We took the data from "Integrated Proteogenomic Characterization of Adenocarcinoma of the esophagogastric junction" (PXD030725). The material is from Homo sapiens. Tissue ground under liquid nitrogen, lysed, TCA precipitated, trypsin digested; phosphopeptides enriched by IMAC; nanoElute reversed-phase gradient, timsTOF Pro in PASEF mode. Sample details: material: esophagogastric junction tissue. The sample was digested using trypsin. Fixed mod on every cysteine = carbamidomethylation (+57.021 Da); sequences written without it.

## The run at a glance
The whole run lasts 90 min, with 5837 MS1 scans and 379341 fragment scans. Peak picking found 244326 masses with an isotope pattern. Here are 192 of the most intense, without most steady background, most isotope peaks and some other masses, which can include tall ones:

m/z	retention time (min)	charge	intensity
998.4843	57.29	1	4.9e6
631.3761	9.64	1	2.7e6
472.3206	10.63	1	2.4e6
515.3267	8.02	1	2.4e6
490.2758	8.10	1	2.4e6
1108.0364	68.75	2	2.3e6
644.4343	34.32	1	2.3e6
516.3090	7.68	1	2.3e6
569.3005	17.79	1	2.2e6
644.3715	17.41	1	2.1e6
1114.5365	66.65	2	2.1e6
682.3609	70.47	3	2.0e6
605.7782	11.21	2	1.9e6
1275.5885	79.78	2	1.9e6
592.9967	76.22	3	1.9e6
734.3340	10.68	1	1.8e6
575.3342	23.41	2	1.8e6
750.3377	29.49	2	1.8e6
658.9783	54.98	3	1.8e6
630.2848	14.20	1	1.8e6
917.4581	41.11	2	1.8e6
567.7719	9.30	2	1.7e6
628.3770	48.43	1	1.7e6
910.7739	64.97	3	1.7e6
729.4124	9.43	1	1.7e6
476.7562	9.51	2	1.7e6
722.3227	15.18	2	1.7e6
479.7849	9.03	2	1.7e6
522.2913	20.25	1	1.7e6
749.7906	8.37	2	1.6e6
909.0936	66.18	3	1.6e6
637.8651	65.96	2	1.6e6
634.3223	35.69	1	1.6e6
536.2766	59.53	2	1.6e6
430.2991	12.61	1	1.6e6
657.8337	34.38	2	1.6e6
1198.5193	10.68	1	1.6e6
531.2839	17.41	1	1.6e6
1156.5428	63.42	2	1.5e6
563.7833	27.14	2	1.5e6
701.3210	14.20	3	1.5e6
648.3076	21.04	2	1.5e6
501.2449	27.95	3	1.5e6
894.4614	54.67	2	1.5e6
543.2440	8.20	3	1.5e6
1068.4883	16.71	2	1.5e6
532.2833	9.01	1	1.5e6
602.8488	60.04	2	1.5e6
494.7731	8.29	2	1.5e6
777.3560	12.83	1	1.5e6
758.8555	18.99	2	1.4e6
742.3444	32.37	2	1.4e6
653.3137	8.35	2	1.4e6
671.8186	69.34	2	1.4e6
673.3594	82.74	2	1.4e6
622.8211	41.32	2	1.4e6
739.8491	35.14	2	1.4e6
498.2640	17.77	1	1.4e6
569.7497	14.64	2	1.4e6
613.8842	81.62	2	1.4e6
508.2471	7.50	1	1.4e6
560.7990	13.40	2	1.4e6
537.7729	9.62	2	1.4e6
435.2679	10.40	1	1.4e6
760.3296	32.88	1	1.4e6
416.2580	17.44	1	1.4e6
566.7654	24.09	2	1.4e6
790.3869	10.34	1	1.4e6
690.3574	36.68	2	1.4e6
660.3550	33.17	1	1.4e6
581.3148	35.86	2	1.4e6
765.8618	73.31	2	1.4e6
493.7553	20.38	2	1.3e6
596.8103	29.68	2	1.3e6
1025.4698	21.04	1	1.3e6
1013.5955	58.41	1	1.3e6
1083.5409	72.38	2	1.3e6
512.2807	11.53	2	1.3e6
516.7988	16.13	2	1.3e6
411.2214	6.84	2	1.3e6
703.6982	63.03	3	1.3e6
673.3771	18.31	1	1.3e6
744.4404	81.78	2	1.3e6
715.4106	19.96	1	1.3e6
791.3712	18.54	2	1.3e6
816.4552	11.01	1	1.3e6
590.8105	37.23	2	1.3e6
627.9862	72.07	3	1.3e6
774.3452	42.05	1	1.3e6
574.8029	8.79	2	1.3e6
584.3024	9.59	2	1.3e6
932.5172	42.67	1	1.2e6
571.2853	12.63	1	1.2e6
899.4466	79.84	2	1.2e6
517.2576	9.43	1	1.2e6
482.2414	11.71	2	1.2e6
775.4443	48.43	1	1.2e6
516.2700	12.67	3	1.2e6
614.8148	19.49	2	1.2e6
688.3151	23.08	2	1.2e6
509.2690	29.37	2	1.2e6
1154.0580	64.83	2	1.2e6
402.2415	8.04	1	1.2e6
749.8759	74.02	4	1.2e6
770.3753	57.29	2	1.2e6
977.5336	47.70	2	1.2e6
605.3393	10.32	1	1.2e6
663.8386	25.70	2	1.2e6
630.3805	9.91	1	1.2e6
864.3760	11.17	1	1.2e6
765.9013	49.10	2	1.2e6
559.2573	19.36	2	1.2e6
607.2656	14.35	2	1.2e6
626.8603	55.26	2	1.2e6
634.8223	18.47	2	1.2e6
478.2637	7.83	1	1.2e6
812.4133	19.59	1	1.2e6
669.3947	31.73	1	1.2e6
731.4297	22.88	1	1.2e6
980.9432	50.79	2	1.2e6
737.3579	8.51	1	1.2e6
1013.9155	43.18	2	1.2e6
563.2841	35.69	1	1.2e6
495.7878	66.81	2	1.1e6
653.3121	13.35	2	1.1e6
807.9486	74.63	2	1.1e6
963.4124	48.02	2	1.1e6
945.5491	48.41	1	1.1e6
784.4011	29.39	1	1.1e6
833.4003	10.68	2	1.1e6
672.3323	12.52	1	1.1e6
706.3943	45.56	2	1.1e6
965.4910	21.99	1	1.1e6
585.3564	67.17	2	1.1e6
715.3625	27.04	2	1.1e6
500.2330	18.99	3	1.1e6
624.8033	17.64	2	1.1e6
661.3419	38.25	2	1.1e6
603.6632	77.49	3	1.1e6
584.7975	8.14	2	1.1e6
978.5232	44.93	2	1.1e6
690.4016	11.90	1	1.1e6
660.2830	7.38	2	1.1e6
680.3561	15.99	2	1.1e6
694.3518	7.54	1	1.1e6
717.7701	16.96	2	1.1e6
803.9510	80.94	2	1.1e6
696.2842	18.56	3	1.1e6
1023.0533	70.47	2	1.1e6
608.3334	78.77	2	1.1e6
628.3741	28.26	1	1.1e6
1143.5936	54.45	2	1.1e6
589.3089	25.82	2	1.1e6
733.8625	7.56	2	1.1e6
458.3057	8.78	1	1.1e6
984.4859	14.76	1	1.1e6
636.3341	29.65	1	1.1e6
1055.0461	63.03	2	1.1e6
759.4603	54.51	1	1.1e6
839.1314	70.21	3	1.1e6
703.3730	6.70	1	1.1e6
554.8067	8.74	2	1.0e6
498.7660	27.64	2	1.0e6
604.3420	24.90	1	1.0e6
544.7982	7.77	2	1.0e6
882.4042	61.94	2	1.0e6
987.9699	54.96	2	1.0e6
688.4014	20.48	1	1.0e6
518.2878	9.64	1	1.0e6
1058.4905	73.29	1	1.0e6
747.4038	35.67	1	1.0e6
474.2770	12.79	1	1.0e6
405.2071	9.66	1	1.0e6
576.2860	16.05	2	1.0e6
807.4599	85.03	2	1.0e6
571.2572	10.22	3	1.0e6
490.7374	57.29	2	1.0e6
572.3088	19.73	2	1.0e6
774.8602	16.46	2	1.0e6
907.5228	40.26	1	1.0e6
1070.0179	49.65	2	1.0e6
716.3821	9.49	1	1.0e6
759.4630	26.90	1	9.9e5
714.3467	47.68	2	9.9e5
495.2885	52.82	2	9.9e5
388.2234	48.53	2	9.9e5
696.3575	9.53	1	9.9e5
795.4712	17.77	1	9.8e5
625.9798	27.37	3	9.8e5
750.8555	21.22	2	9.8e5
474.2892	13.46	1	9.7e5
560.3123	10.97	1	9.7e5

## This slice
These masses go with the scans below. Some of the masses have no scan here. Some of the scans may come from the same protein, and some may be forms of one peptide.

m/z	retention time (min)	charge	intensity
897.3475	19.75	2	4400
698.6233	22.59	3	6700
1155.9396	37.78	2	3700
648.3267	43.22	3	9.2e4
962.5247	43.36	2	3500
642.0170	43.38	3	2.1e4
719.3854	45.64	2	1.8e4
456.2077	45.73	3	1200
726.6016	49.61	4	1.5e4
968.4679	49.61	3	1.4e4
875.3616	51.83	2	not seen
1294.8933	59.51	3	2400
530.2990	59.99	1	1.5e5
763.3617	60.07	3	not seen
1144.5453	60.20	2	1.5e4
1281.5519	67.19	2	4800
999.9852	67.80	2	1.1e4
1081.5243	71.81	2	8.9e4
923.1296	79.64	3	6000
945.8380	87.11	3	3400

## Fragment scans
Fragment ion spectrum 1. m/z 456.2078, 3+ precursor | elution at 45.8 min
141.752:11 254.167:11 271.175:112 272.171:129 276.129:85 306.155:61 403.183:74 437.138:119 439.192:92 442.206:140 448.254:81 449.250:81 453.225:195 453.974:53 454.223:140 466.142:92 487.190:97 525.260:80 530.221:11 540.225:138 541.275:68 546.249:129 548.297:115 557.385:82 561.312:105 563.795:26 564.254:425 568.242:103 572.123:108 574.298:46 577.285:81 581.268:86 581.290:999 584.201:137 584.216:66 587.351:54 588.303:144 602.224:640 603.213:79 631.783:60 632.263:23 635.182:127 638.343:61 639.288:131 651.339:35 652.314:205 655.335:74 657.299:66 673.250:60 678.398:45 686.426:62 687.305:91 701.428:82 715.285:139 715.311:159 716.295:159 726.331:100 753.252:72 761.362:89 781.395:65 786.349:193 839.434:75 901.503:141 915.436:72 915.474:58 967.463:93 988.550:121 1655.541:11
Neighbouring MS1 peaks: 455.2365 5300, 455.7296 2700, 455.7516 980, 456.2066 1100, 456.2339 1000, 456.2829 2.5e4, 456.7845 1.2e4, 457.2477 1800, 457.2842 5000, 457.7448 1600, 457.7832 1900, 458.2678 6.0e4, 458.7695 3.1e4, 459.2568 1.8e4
Fragment ions: {"306.155": "y2", "453.225": "y3", "581.290": "y4", "652.314": "y5", "967.463": "y8", "487.190": "b4", "602.224": "b5", "715.311": "b6", "786.349": "b7", "564.254": "y4-17", "584.216": "b5-18", "687.305": "a6"}
Potential peptides: {"FHDSDLAQFMR": "99%"}

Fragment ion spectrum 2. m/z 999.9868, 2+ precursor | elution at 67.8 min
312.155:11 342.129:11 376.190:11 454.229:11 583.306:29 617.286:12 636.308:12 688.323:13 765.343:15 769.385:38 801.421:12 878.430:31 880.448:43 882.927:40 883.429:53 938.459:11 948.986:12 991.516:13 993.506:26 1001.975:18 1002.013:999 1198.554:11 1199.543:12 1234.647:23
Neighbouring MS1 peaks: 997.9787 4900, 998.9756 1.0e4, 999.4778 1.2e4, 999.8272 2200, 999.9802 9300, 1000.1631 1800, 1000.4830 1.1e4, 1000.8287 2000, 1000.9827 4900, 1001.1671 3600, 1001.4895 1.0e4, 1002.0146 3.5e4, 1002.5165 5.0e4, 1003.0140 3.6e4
Fragment ions: {"376.190": "y3", "1198.554": "y10", "882.927": "y16(2+)", "617.286": "b6", "688.323": "b7", "801.421": "b8", "883.429": "y16(2+)+i"}
Potential peptides: {"AYPDVAALSDGYW[Oxidation]VVSNR": "35%", "anything else": "65%"}

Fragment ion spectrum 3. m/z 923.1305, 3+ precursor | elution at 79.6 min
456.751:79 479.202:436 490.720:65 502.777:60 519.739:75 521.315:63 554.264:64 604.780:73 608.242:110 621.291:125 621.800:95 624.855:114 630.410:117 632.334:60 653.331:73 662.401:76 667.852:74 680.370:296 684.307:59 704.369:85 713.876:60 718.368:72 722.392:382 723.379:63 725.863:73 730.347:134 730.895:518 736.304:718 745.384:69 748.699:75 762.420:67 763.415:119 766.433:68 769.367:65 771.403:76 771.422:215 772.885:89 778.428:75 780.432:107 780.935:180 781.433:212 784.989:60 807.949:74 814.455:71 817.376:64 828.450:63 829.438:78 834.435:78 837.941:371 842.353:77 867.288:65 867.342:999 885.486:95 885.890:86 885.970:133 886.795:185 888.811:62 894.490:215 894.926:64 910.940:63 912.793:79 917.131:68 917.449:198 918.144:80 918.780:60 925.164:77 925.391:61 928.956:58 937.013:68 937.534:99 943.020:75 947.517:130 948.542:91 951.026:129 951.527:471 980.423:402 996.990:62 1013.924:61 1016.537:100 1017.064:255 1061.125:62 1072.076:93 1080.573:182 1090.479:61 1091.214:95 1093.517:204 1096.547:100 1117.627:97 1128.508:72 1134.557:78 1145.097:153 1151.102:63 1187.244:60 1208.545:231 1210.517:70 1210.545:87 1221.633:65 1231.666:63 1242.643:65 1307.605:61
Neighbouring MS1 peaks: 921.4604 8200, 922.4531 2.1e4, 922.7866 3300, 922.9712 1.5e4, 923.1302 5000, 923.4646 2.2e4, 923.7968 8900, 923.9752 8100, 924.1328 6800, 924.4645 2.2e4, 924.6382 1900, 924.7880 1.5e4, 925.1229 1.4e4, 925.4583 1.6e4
Fragment ions: {"479.202": "y4", "608.242": "y5", "736.304": "y6", "867.342": "y7", "980.423": "y8", "490.720": "y8(2+)", "1093.517": "y9", "1208.545": "y10", "604.780": "y10(2+)", "1307.605": "y11", "910.940": "y16(2+)", "662.401": "b6", "834.435": "b8", "947.517": "b9", "502.777": "b10(2+)", "1117.627": "b11", "1231.666": "b12", "680.370": "b13(2+)", "730.895": "b14(2+)", "780.432": "b15(2+)", "837.941": "b16(2+)", "894.490": "b17(2+)", "951.026": "b18(2+)", "1016.537": "b19(2+)", "1080.573": "b20(2+)", "1145.097": "b21(2+)", "817.376": "y14-17(2+)", "722.392": "b14-17(2+)", "771.422": "b15-18(2+)", "829.438": "b16-17(2+)", "885.486": "b17-18(2+)", "885.970": "b17-17(2+)", "1072.076": "b20-17(2+)", "917.131": "p-18(3+)", "917.449": "p-17(3+)", "780.935": "b15(2+)+i", "781.433": "b15(2+)+2i"}
Potential peptides: {"LIGQHLN[Deamidated]GLGLNQTVDLLMQESGCR": "95%"}

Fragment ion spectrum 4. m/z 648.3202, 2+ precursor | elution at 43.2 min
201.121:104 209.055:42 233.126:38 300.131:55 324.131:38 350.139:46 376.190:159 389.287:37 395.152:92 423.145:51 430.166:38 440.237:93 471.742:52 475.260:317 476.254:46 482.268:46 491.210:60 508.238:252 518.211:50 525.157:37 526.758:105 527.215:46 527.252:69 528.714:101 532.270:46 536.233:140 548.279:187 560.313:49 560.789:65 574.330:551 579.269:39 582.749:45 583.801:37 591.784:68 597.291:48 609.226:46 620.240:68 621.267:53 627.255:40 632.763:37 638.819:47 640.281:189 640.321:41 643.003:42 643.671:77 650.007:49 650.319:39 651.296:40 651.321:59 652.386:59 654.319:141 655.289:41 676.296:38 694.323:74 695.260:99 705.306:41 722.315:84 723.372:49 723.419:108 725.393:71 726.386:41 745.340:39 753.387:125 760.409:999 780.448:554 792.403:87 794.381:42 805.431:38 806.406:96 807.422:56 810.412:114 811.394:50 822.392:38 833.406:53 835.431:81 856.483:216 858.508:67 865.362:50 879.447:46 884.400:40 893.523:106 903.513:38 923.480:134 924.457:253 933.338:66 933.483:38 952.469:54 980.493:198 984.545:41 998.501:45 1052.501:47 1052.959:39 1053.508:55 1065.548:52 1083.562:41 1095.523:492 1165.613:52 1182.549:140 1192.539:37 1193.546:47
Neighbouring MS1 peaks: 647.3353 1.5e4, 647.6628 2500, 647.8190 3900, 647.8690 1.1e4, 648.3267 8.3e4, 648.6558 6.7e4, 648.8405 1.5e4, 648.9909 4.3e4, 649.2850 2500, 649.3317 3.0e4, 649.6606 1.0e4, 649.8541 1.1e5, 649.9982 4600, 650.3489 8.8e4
Fragment ions: {"376.190": "y3", "475.260": "y4", "574.330": "y5", "760.409": "y6", "923.480": "y7", "980.493": "y8", "1095.523": "y9", "1182.549": "y10", "591.784": "y10(2+)", "201.121": "b2", "536.233": "b5", "722.315": "b6", "508.238": "a5", "694.323": "a6"}
Potential peptides: {"LSDGYWVVSNR": "99%"}

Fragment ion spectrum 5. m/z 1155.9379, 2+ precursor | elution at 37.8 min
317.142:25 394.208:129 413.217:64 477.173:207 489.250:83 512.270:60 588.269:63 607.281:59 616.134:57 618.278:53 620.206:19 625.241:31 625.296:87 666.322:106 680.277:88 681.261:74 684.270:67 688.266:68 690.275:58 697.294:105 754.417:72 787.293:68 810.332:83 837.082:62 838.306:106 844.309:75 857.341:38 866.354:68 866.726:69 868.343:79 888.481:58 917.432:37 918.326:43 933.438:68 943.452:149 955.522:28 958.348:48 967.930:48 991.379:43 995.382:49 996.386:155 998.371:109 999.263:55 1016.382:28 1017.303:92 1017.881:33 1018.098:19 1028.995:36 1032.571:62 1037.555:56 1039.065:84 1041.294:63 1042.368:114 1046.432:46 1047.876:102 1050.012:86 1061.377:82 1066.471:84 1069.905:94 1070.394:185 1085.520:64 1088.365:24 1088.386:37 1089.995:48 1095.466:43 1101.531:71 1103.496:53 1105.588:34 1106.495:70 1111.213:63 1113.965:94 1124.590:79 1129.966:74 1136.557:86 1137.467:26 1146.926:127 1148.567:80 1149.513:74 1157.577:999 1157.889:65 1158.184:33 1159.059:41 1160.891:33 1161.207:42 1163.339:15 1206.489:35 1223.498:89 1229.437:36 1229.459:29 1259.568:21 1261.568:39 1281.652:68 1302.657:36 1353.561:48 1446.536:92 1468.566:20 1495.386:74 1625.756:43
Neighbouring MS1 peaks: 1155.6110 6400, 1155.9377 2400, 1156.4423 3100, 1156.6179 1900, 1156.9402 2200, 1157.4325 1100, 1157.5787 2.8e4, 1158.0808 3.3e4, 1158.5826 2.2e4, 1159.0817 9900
Fragment ions: {"317.142": "y4", "477.173": "y5", "681.261": "y7", "866.354": "y9", "995.382": "y10", "1223.498": "y12", "844.309": "b7", "1088.386": "b9", "1069.905": "b19(2+)", "1206.489": "y12-17", "1061.377": "b19-17(2+)", "1146.926": "p-18(2+)"}
Potential peptides: {"GCHESCLDEEVEGQGFCSGPG": "70%", "anything else": "30%"}

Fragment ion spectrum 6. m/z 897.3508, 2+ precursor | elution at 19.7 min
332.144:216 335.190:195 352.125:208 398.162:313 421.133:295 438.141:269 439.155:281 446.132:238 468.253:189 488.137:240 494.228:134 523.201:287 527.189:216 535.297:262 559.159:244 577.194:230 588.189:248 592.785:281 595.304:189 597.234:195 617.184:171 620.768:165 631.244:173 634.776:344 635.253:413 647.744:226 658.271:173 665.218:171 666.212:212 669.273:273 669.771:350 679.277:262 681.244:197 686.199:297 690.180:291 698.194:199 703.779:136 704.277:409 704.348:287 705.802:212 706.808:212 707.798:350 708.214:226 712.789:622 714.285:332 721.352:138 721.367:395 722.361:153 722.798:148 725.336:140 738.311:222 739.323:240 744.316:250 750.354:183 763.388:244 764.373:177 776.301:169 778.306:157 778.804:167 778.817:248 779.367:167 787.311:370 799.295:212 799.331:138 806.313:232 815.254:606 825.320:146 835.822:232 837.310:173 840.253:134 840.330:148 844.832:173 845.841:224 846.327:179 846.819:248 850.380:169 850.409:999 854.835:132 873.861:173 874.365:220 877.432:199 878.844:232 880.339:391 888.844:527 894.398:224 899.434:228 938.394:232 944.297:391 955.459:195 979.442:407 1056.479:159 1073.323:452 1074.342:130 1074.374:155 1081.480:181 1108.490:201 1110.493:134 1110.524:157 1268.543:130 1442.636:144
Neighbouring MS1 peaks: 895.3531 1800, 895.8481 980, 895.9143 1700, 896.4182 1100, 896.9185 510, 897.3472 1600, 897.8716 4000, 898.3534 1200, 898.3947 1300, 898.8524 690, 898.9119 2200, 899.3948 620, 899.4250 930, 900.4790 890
Fragment ions: {"439.155": "y4", "686.199": "y6", "815.254": "y7", "944.297": "y8", "1073.323": "y9", "494.228": "b4", "721.367": "b6", "850.409": "b7", "979.442": "b8", "1108.490": "b9", "1268.543": "b10", "634.776": "b10(2+)", "787.311": "b13(2+)", "844.832": "b14(2+)", "421.133": "y4-18", "704.348": "b6-17", "669.273": "b11-18(2+)", "669.771": "b11-17(2+)", "712.789": "b12-18(2+)", "778.306": "b13-18(2+)", "778.804": "b13-17(2+)", "835.822": "b14-18(2+)", "888.844": "p-17(2+)"}
Potential peptides: {"IDHQNIEEECSSMDS": "99%"}

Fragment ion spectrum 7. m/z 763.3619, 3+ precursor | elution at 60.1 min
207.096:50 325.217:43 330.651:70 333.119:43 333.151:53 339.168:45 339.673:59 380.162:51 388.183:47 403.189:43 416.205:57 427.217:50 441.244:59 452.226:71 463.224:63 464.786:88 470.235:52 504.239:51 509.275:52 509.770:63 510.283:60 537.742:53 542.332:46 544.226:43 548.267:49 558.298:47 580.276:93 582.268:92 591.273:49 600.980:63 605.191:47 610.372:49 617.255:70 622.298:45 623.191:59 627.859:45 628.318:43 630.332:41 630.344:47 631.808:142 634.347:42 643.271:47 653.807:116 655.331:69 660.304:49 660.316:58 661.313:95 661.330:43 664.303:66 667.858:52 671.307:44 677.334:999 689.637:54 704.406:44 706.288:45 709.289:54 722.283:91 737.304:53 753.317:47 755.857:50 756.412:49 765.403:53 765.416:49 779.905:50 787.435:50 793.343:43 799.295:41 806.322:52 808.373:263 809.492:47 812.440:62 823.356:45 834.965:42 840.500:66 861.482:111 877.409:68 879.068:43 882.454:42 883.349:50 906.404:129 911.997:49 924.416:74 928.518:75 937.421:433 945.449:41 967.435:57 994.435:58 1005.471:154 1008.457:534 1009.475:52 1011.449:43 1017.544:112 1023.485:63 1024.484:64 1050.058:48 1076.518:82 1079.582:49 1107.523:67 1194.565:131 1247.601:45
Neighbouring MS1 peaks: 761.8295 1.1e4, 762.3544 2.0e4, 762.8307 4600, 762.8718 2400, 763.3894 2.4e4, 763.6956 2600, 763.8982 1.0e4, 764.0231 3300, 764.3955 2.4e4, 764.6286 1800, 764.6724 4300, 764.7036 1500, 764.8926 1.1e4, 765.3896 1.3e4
Fragment ions: {"452.226": "y3", "580.276": "y4", "677.334": "y5", "339.168": "y5(2+)", "808.373": "y6", "937.421": "y7", "1008.457": "y8", "1107.523": "y9", "1194.565": "y10", "660.304": "b6", "823.356": "b7", "924.416": "b8", "1023.485": "b9", "1247.601": "y11-18", "994.435": "y17-17(2+)", "906.404": "b8-18", "1005.471": "b9-18", "1076.518": "b10-18", "1024.484": "b9+i"}
Potential peptides: {"VALSECYTVASVAEMPQNYR": "99%"}

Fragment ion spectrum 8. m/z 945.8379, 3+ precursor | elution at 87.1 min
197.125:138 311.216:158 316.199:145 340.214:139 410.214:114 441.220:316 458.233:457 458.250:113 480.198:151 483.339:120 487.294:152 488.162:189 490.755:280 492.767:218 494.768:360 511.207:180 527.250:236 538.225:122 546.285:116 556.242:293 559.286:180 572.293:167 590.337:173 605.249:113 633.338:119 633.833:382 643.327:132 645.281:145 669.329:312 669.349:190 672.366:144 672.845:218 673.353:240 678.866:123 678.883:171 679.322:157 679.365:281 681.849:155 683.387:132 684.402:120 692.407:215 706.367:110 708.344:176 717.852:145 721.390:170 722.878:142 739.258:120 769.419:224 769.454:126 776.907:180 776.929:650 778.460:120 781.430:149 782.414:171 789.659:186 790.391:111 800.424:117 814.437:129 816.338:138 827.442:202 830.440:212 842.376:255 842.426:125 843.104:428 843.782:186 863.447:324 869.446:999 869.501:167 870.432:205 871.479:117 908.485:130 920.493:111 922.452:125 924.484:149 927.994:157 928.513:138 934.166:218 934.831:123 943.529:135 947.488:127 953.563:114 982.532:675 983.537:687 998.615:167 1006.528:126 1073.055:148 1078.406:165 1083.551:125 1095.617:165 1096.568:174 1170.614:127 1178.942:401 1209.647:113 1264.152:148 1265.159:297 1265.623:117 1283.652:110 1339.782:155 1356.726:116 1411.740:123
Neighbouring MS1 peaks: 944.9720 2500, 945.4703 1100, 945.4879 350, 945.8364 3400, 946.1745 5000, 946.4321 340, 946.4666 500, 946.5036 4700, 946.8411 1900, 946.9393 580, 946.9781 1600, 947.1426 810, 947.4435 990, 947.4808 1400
Fragment ions: {"441.220": "y3", "556.242": "y4", "669.329": "y5", "782.414": "y6", "869.446": "y7", "982.532": "y8", "1095.617": "y9", "1209.647": "y11", "1356.726": "y12", "678.866": "y12(2+)", "776.929": "y14(2+)", "827.442": "y15(2+)", "197.125": "b2", "692.407": "b6", "1283.652": "b13", "1006.528": "b10-18", "983.537": "y8+i"}
Potential peptides: {"VPIPWVSGTSASTPVFGGILSLIN[Deamidated]EHR": "98%"}

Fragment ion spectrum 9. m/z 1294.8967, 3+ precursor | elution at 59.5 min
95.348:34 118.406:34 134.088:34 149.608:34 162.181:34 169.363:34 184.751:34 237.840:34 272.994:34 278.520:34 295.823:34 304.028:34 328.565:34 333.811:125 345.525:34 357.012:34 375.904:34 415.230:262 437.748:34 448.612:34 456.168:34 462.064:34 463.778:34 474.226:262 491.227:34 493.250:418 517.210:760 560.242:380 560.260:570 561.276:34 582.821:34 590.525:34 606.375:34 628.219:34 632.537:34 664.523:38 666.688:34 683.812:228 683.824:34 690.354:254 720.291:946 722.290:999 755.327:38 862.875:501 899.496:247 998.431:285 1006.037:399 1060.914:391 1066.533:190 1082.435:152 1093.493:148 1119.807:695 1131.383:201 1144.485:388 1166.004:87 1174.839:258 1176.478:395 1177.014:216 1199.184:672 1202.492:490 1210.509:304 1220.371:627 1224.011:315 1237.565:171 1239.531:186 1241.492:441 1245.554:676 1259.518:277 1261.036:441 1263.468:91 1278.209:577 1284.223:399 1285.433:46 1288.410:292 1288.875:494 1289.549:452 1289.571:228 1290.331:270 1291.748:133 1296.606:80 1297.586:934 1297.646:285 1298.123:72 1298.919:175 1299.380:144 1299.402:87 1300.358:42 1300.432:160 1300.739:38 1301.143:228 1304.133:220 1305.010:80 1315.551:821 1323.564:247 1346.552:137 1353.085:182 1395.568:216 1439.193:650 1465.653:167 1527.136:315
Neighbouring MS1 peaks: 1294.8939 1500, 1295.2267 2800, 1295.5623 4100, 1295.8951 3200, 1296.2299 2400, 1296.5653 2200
Fragment ions: {"560.260": "y4", "720.291": "y5", "1237.565": "y10", "1093.493": "b10", "1259.518": "b22(2+)", "1323.564": "b23(2+)", "1395.568": "b25(2+)", "1288.875": "p-18(3+)"}
Potential peptides: {"EPVTTPCGHNFCGSCLNETWAVQGSPYLCPQCR": "60%", "anything else": "40%"}

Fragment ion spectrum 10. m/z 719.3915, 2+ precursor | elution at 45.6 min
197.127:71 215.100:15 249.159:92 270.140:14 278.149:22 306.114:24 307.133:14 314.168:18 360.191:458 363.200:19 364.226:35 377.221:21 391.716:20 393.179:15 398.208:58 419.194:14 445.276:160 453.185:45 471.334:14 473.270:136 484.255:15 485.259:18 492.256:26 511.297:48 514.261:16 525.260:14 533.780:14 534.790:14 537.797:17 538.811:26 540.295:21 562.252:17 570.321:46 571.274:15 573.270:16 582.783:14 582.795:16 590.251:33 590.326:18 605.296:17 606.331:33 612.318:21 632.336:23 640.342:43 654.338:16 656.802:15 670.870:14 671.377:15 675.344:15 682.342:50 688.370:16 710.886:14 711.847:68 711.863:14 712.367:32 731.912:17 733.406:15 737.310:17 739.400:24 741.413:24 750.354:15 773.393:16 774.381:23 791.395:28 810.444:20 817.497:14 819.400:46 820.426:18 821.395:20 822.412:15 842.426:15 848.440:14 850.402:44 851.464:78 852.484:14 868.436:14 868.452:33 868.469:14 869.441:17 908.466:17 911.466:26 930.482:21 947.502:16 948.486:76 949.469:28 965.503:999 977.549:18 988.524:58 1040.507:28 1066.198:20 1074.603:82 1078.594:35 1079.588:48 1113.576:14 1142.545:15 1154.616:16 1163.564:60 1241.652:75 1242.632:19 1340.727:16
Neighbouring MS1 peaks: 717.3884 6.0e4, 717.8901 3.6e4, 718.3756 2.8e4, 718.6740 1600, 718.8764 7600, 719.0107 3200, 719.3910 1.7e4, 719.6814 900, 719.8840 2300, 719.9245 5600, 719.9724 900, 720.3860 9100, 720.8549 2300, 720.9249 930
Fragment ions: {"398.208": "y3", "511.297": "y4", "640.342": "y5", "739.400": "y6", "868.452": "y7", "965.503": "y8", "1078.594": "y9", "1241.652": "y10", "1340.727": "y11", "670.870": "y11(2+)", "197.127": "b2", "360.191": "b3", "473.270": "b4", "570.321": "b5", "1154.616": "b10", "947.502": "y8-18", "948.486": "y8-17", "612.318": "y10-18(2+)", "710.886": "p-17(2+)", "682.342": "int PEVELN", "671.377": "y11(2+)+i"}
Potential peptides: {"PVYIPEVELNHK": "99%"}

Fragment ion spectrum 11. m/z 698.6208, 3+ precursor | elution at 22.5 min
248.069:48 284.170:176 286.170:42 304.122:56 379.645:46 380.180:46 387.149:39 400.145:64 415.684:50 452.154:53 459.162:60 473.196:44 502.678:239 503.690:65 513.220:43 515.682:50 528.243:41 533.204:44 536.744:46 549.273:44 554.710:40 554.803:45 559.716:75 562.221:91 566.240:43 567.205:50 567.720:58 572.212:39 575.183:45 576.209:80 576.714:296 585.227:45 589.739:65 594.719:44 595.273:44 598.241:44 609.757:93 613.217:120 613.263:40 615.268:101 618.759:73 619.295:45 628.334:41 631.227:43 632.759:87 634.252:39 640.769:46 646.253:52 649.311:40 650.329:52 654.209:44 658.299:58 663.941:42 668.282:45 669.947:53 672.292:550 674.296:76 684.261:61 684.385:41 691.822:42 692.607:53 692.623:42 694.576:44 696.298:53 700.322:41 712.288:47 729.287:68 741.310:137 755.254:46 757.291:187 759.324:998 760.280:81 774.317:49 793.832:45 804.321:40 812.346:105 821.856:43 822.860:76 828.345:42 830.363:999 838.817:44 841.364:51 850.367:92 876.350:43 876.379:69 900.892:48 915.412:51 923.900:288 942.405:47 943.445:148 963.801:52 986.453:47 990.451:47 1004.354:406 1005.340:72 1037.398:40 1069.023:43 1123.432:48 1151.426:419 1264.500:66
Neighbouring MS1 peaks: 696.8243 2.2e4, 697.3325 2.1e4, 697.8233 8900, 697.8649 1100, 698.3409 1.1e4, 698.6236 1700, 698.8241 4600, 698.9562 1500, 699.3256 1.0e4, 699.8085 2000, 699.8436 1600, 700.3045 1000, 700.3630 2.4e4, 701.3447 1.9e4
Fragment ions: {"284.170": "y2", "528.243": "y4", "615.268": "y5", "672.292": "y6", "759.324": "y7", "830.363": "y8", "415.684": "y8(2+)", "943.445": "y9", "821.856": "y15(2+)", "850.367": "y16(2+)", "923.900": "y17(2+)", "248.069": "b2", "452.154": "b4", "760.280": "b7", "1004.354": "b9", "502.678": "b9(2+)", "1151.426": "b10", "576.209": "b10(2+)", "1264.500": "b11", "632.759": "b11(2+)", "598.241": "y5-17", "741.310": "y7-18", "812.346": "y8-18", "841.364": "y16-18(2+)", "567.205": "b10-18(2+)", "692.623": "p-18(3+)"}
Potential peptides: {"SCFGGHNEDFIASGSEDHK": "99%"}

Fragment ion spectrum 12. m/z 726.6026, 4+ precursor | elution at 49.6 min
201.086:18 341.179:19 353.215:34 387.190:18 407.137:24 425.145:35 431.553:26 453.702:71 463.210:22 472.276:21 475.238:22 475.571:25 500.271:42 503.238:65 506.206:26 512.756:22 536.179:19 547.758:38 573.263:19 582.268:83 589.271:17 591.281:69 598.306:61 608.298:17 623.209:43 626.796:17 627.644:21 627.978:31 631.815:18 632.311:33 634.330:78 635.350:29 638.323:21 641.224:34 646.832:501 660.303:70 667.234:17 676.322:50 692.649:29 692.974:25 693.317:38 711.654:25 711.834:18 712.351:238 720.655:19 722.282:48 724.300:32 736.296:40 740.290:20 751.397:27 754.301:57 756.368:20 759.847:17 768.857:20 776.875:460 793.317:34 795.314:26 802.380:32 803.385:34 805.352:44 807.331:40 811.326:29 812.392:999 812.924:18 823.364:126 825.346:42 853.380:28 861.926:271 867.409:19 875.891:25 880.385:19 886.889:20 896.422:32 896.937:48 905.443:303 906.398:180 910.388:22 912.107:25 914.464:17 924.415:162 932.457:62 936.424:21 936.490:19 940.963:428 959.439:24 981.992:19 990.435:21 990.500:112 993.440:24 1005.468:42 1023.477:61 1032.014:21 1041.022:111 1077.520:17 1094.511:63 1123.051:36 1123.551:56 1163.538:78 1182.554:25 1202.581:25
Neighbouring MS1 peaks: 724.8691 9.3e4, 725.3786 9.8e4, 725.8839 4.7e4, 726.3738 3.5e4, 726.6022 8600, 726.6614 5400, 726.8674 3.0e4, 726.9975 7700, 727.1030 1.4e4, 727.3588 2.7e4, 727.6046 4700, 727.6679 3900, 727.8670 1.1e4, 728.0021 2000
Relative to scan 7, the neutral mass is about 615.32 Da heavier. Shared peaks include scan 7's b6, b7, b8 and b9. Moved by the same mass, divided by the ion's charge: that scan's y5(2+) to 646.832 (y10(2+) here).
Fragment ions: {"598.306": "y9(2+)", "646.832": "y10(2+)", "431.553": "y10(3+)", "712.351": "y11(2+)", "475.238": "y11(3+)", "776.875": "y12(2+)", "812.392": "y13(2+)", "861.926": "y14(2+)", "905.443": "y15(2+)", "940.963": "y16(2+)", "627.644": "y16(3+)", "990.500": "y17(2+)", "1041.022": "y18(2+)", "500.271": "b5", "660.303": "b6", "823.364": "b7", "924.415": "b8", "1023.477": "b9", "1094.511": "b10", "936.490": "y7-17", "638.323": "y10-17(2+)", "803.385": "y13-18(2+)", "896.937": "y15-17(2+)", "932.457": "y16-17(2+)", "981.992": "y17-17(2+)", "1032.014": "y18-18(2+)", "353.215": "b4-18", "805.352": "b7-18", "906.398": "b8-18", "1005.468": "b9-18", "1163.538": "b11-18", "472.276": "a5", "896.422": "a8", "201.086": "int AE", "387.190": "int SVAE", "407.137": "int CYT-18", "425.145": "int CYT", "475.571": "y11(3+)+i", "627.978": "y16(3+)+i"}
Potential peptides: {"VALSECYTVASVAEMPQNYRPHPQR": "99%"}

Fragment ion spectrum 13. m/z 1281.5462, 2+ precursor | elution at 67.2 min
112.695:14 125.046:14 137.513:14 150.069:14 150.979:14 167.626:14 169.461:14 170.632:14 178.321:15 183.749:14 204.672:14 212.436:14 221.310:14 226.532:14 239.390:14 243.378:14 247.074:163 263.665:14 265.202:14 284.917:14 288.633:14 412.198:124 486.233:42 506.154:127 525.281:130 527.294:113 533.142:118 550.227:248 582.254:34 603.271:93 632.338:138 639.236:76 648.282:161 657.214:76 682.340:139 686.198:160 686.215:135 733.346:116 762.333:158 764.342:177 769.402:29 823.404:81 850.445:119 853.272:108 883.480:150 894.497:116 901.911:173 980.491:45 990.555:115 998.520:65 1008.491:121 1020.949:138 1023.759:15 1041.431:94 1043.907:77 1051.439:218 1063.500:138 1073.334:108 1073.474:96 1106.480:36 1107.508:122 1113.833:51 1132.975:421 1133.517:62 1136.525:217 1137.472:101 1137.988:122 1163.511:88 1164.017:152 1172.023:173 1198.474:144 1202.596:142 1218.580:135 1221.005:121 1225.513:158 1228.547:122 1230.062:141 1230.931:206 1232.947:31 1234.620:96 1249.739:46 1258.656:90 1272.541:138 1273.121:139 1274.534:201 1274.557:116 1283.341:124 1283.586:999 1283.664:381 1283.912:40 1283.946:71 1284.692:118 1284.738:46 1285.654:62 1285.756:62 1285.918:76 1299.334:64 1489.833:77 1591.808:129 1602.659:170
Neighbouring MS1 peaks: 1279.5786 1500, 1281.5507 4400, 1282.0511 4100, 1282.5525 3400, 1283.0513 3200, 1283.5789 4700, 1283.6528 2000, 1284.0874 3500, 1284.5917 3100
Fragment ions: {"686.215": "y6", "1073.334": "y9", "525.281": "b5", "769.402": "b7", "1272.541": "p-18(2+)"}
Potential peptides: {"IWGPAPFIDHQNIEEECSSMDS": "60%", "anything else": "40%"}

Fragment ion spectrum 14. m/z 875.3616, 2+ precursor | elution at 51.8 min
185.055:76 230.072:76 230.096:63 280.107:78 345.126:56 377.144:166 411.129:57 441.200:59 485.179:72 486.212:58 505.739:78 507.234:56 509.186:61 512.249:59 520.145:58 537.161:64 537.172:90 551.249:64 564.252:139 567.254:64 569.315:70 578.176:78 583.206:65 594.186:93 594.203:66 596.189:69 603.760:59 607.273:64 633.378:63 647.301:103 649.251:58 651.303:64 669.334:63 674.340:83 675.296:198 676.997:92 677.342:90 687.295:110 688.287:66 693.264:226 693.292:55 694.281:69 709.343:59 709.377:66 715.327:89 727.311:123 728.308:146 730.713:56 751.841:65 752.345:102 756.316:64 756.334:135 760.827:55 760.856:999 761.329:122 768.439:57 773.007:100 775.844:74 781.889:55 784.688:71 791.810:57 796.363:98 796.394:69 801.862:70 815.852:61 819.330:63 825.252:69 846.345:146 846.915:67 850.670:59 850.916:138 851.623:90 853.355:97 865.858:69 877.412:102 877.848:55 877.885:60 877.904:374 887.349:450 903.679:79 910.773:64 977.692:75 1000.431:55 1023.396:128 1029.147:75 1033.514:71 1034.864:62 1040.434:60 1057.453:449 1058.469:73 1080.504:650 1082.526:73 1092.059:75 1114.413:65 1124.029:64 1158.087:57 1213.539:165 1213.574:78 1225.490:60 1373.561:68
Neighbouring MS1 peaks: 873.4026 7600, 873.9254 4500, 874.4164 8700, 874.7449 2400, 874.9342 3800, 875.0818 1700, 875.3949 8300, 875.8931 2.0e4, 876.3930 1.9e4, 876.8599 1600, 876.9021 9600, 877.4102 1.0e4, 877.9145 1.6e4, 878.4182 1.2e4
Fragment ions: {"507.234": "y4", "564.252": "y5", "727.311": "y6", "887.349": "y7", "1000.431": "y8", "1057.453": "y9", "1213.539": "y11", "607.273": "y11(2+)", "1373.561": "y12", "687.295": "y12(2+)", "760.827": "y13(2+)", "377.144": "b3", "537.172": "b4", "594.203": "b5", "693.264": "b6", "1023.396": "b9", "1040.434": "y9-17", "520.145": "b4-17", "846.345": "b8-17", "1225.490": "b11-18"}
Potential peptides: {"NN[Deamidated]FCGVGICYGSMNR": "50%", "N[Deamidated]NFCGVGICYGSMNR": "50%"}

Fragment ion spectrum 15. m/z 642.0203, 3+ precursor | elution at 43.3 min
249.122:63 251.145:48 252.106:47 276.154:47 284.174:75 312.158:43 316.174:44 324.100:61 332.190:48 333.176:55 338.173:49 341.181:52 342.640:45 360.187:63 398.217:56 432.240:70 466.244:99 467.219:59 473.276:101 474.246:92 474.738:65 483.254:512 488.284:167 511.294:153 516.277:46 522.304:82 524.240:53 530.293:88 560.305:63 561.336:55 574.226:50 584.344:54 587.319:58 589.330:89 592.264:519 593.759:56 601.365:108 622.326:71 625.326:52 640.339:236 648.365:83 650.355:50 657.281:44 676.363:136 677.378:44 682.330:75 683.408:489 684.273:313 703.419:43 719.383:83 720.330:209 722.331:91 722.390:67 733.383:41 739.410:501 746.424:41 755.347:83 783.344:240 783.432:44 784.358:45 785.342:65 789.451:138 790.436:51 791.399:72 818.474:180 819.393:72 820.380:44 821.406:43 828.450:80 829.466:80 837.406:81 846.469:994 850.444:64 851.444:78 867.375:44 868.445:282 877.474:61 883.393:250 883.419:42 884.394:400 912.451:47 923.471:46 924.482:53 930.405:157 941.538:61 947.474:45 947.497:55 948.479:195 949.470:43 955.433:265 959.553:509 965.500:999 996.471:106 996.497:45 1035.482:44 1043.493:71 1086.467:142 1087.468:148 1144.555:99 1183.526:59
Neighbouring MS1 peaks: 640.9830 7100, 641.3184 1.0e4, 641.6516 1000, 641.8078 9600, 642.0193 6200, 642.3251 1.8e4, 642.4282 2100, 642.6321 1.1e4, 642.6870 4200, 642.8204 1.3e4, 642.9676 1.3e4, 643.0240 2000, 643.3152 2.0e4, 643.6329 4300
Relative to scan 10, this peptide measures about 486.27 Da heavier. Recurring here: that scan's y3, y4, y5, y6, y7 and y8. Shifted by that mass: that scan's b2 to 683.408 (b7 here), b3 to 846.469 (b8 here), b4 to 959.553 (b9 here).
Fragment ions: {"284.174": "y2", "398.217": "y3", "511.294": "y4", "640.339": "y5", "739.410": "y6", "868.445": "y7", "965.500": "y8", "483.254": "y8(2+)", "719.383": "y12(2+)", "783.432": "y13(2+)", "877.474": "y15(2+)", "584.344": "b6", "683.408": "b7", "846.469": "b8", "959.553": "b9", "622.326": "y5-18", "312.158": "y5-17(2+)", "722.390": "y6-17", "850.444": "y7-18", "947.497": "y8-18", "948.479": "y8-17", "474.246": "y8-18(2+)", "474.738": "y8-17(2+)", "341.181": "b4-18", "828.450": "b8-18", "941.538": "b9-18", "818.474": "a8", "252.106": "int NH", "473.276": "int PVYI", "488.284": "int KPVY"}
Potential peptides: {"GISTKPVYIPEVELNHK": "99%"}
Likely interfering peptide: VPMASCDFSIR (2+, m/z 641.80): y4 522.304, y7 884.394, y8 955.433, y9 1086.467, y10 1183.526

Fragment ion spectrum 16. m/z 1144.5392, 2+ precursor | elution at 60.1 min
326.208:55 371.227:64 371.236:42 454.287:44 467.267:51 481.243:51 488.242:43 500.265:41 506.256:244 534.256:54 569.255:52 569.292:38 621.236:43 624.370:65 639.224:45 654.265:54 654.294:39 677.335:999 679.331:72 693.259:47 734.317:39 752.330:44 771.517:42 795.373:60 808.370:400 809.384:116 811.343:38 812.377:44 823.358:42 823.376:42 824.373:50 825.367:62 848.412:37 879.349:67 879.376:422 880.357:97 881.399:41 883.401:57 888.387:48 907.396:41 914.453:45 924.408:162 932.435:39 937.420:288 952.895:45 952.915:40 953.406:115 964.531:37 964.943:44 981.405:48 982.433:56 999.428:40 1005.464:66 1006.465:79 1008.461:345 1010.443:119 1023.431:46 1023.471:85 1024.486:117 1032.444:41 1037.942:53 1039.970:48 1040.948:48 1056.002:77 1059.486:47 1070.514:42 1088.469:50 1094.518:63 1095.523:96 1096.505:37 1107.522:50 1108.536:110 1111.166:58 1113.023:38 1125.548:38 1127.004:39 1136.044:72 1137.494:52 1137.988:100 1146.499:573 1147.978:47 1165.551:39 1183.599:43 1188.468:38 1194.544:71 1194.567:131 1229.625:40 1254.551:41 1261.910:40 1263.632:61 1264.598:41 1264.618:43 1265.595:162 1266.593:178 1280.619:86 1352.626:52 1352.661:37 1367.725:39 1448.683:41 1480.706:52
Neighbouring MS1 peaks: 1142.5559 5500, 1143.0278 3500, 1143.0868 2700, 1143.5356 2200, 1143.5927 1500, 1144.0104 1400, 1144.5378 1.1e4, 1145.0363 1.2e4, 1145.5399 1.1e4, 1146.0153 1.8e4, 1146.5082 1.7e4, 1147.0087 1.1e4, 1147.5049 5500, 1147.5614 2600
Same neutral mass as scan 7, in a different charge state and at about the same time. Recurring here: that scan's b8, b9, y5, y6, y7, y8, y9 and y10.
Fragment ions: {"677.335": "y5", "808.370": "y6", "937.420": "y7", "1008.461": "y8", "1107.522": "y9", "1194.567": "y10", "1265.595": "y11", "1059.486": "y18(2+)", "371.227": "b4", "500.265": "b5", "823.358": "b7", "924.408": "b8", "1023.471": "b9", "1094.518": "b10", "1280.619": "b12", "1480.706": "b14", "1448.683": "y13-17", "1005.464": "b9-18", "795.373": "a7", "1136.044": "p-17(2+)", "1006.465": "b9-18+i", "1266.593": "y11+i"}
Potential peptides: {"VALSECYTVASVAEMPQNYR": "99%"}

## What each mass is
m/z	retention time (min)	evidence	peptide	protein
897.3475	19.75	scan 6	IDHQNIEEECSSMDS	WDR26
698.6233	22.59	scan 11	SCFGGHNEDFIASGSEDHK	WDR26
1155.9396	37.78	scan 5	GCHESCLDEEVEGQGFCSGPG (uncertain)	TPP1, if the peptide is right
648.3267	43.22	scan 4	LSDGYWVVSNR	TPP1
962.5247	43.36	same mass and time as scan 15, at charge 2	GISTKPVYIPEVELNHK	TRIM25
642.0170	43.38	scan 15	GISTKPVYIPEVELNHK	TRIM25
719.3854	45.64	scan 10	PVYIPEVELNHK	TRIM25
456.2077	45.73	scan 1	FHDSDLAQFMR	TPP1
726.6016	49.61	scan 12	VALSECYTVASVAEMPQNYRPHPQR	TRIM25
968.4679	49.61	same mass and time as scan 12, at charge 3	VALSECYTVASVAEMPQNYRPHPQR	TRIM25
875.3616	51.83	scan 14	NN[Deamidated]FCGVGICYGSMNR (site uncertain)	TRIM25
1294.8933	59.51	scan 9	EPVTTPCGHNFCGSCLNETWAVQGSPYLCPQCR (uncertain)	TRIM25, if the peptide is right
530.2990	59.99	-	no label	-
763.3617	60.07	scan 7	VALSECYTVASVAEMPQNYR	TRIM25
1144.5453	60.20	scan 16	VALSECYTVASVAEMPQNYR	TRIM25
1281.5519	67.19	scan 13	IWGPAPFIDHQNIEEECSSMDS (uncertain)	WDR26, if the peptide is right
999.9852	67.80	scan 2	AYPDVAALSDGYW[Oxidation]VVSNR (only a guess)	TPP1, if the peptide is right
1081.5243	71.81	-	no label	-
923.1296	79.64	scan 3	LIGQHLN[Deamidated]GLGLNQTVDLLMQESGCR	WDR26
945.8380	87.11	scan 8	VPIPWVSGTSASTPVFGGILSLIN[Deamidated]EHR	TPP1

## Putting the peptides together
- Scans 1, 4 and 8: 3 peptides of Tripeptidyl-peptidase 1 (TPP1, O14773). These scans cover residues 235-245 and 455-492 of its 563 residues. Scans 2 and 5 may belong here too.
- Scans 3, 6 and 11: 3 peptides of WD repeat-containing protein 26 (WDR26, Q9H7D7). These scans cover residues 130-154, 576-594 and 647-661 of its 661 residues. Scan 13 may belong here too.
- Scans 7, 10, 12, 14, 15 and 16: 5 peptides of E3 ubiquitin/ISG15 ligase TRIM25 (TRIM25, Q14258). These scans cover residues 316-332, 470-494 and 521-535 of its 630 residues. Scan 9 may belong here too.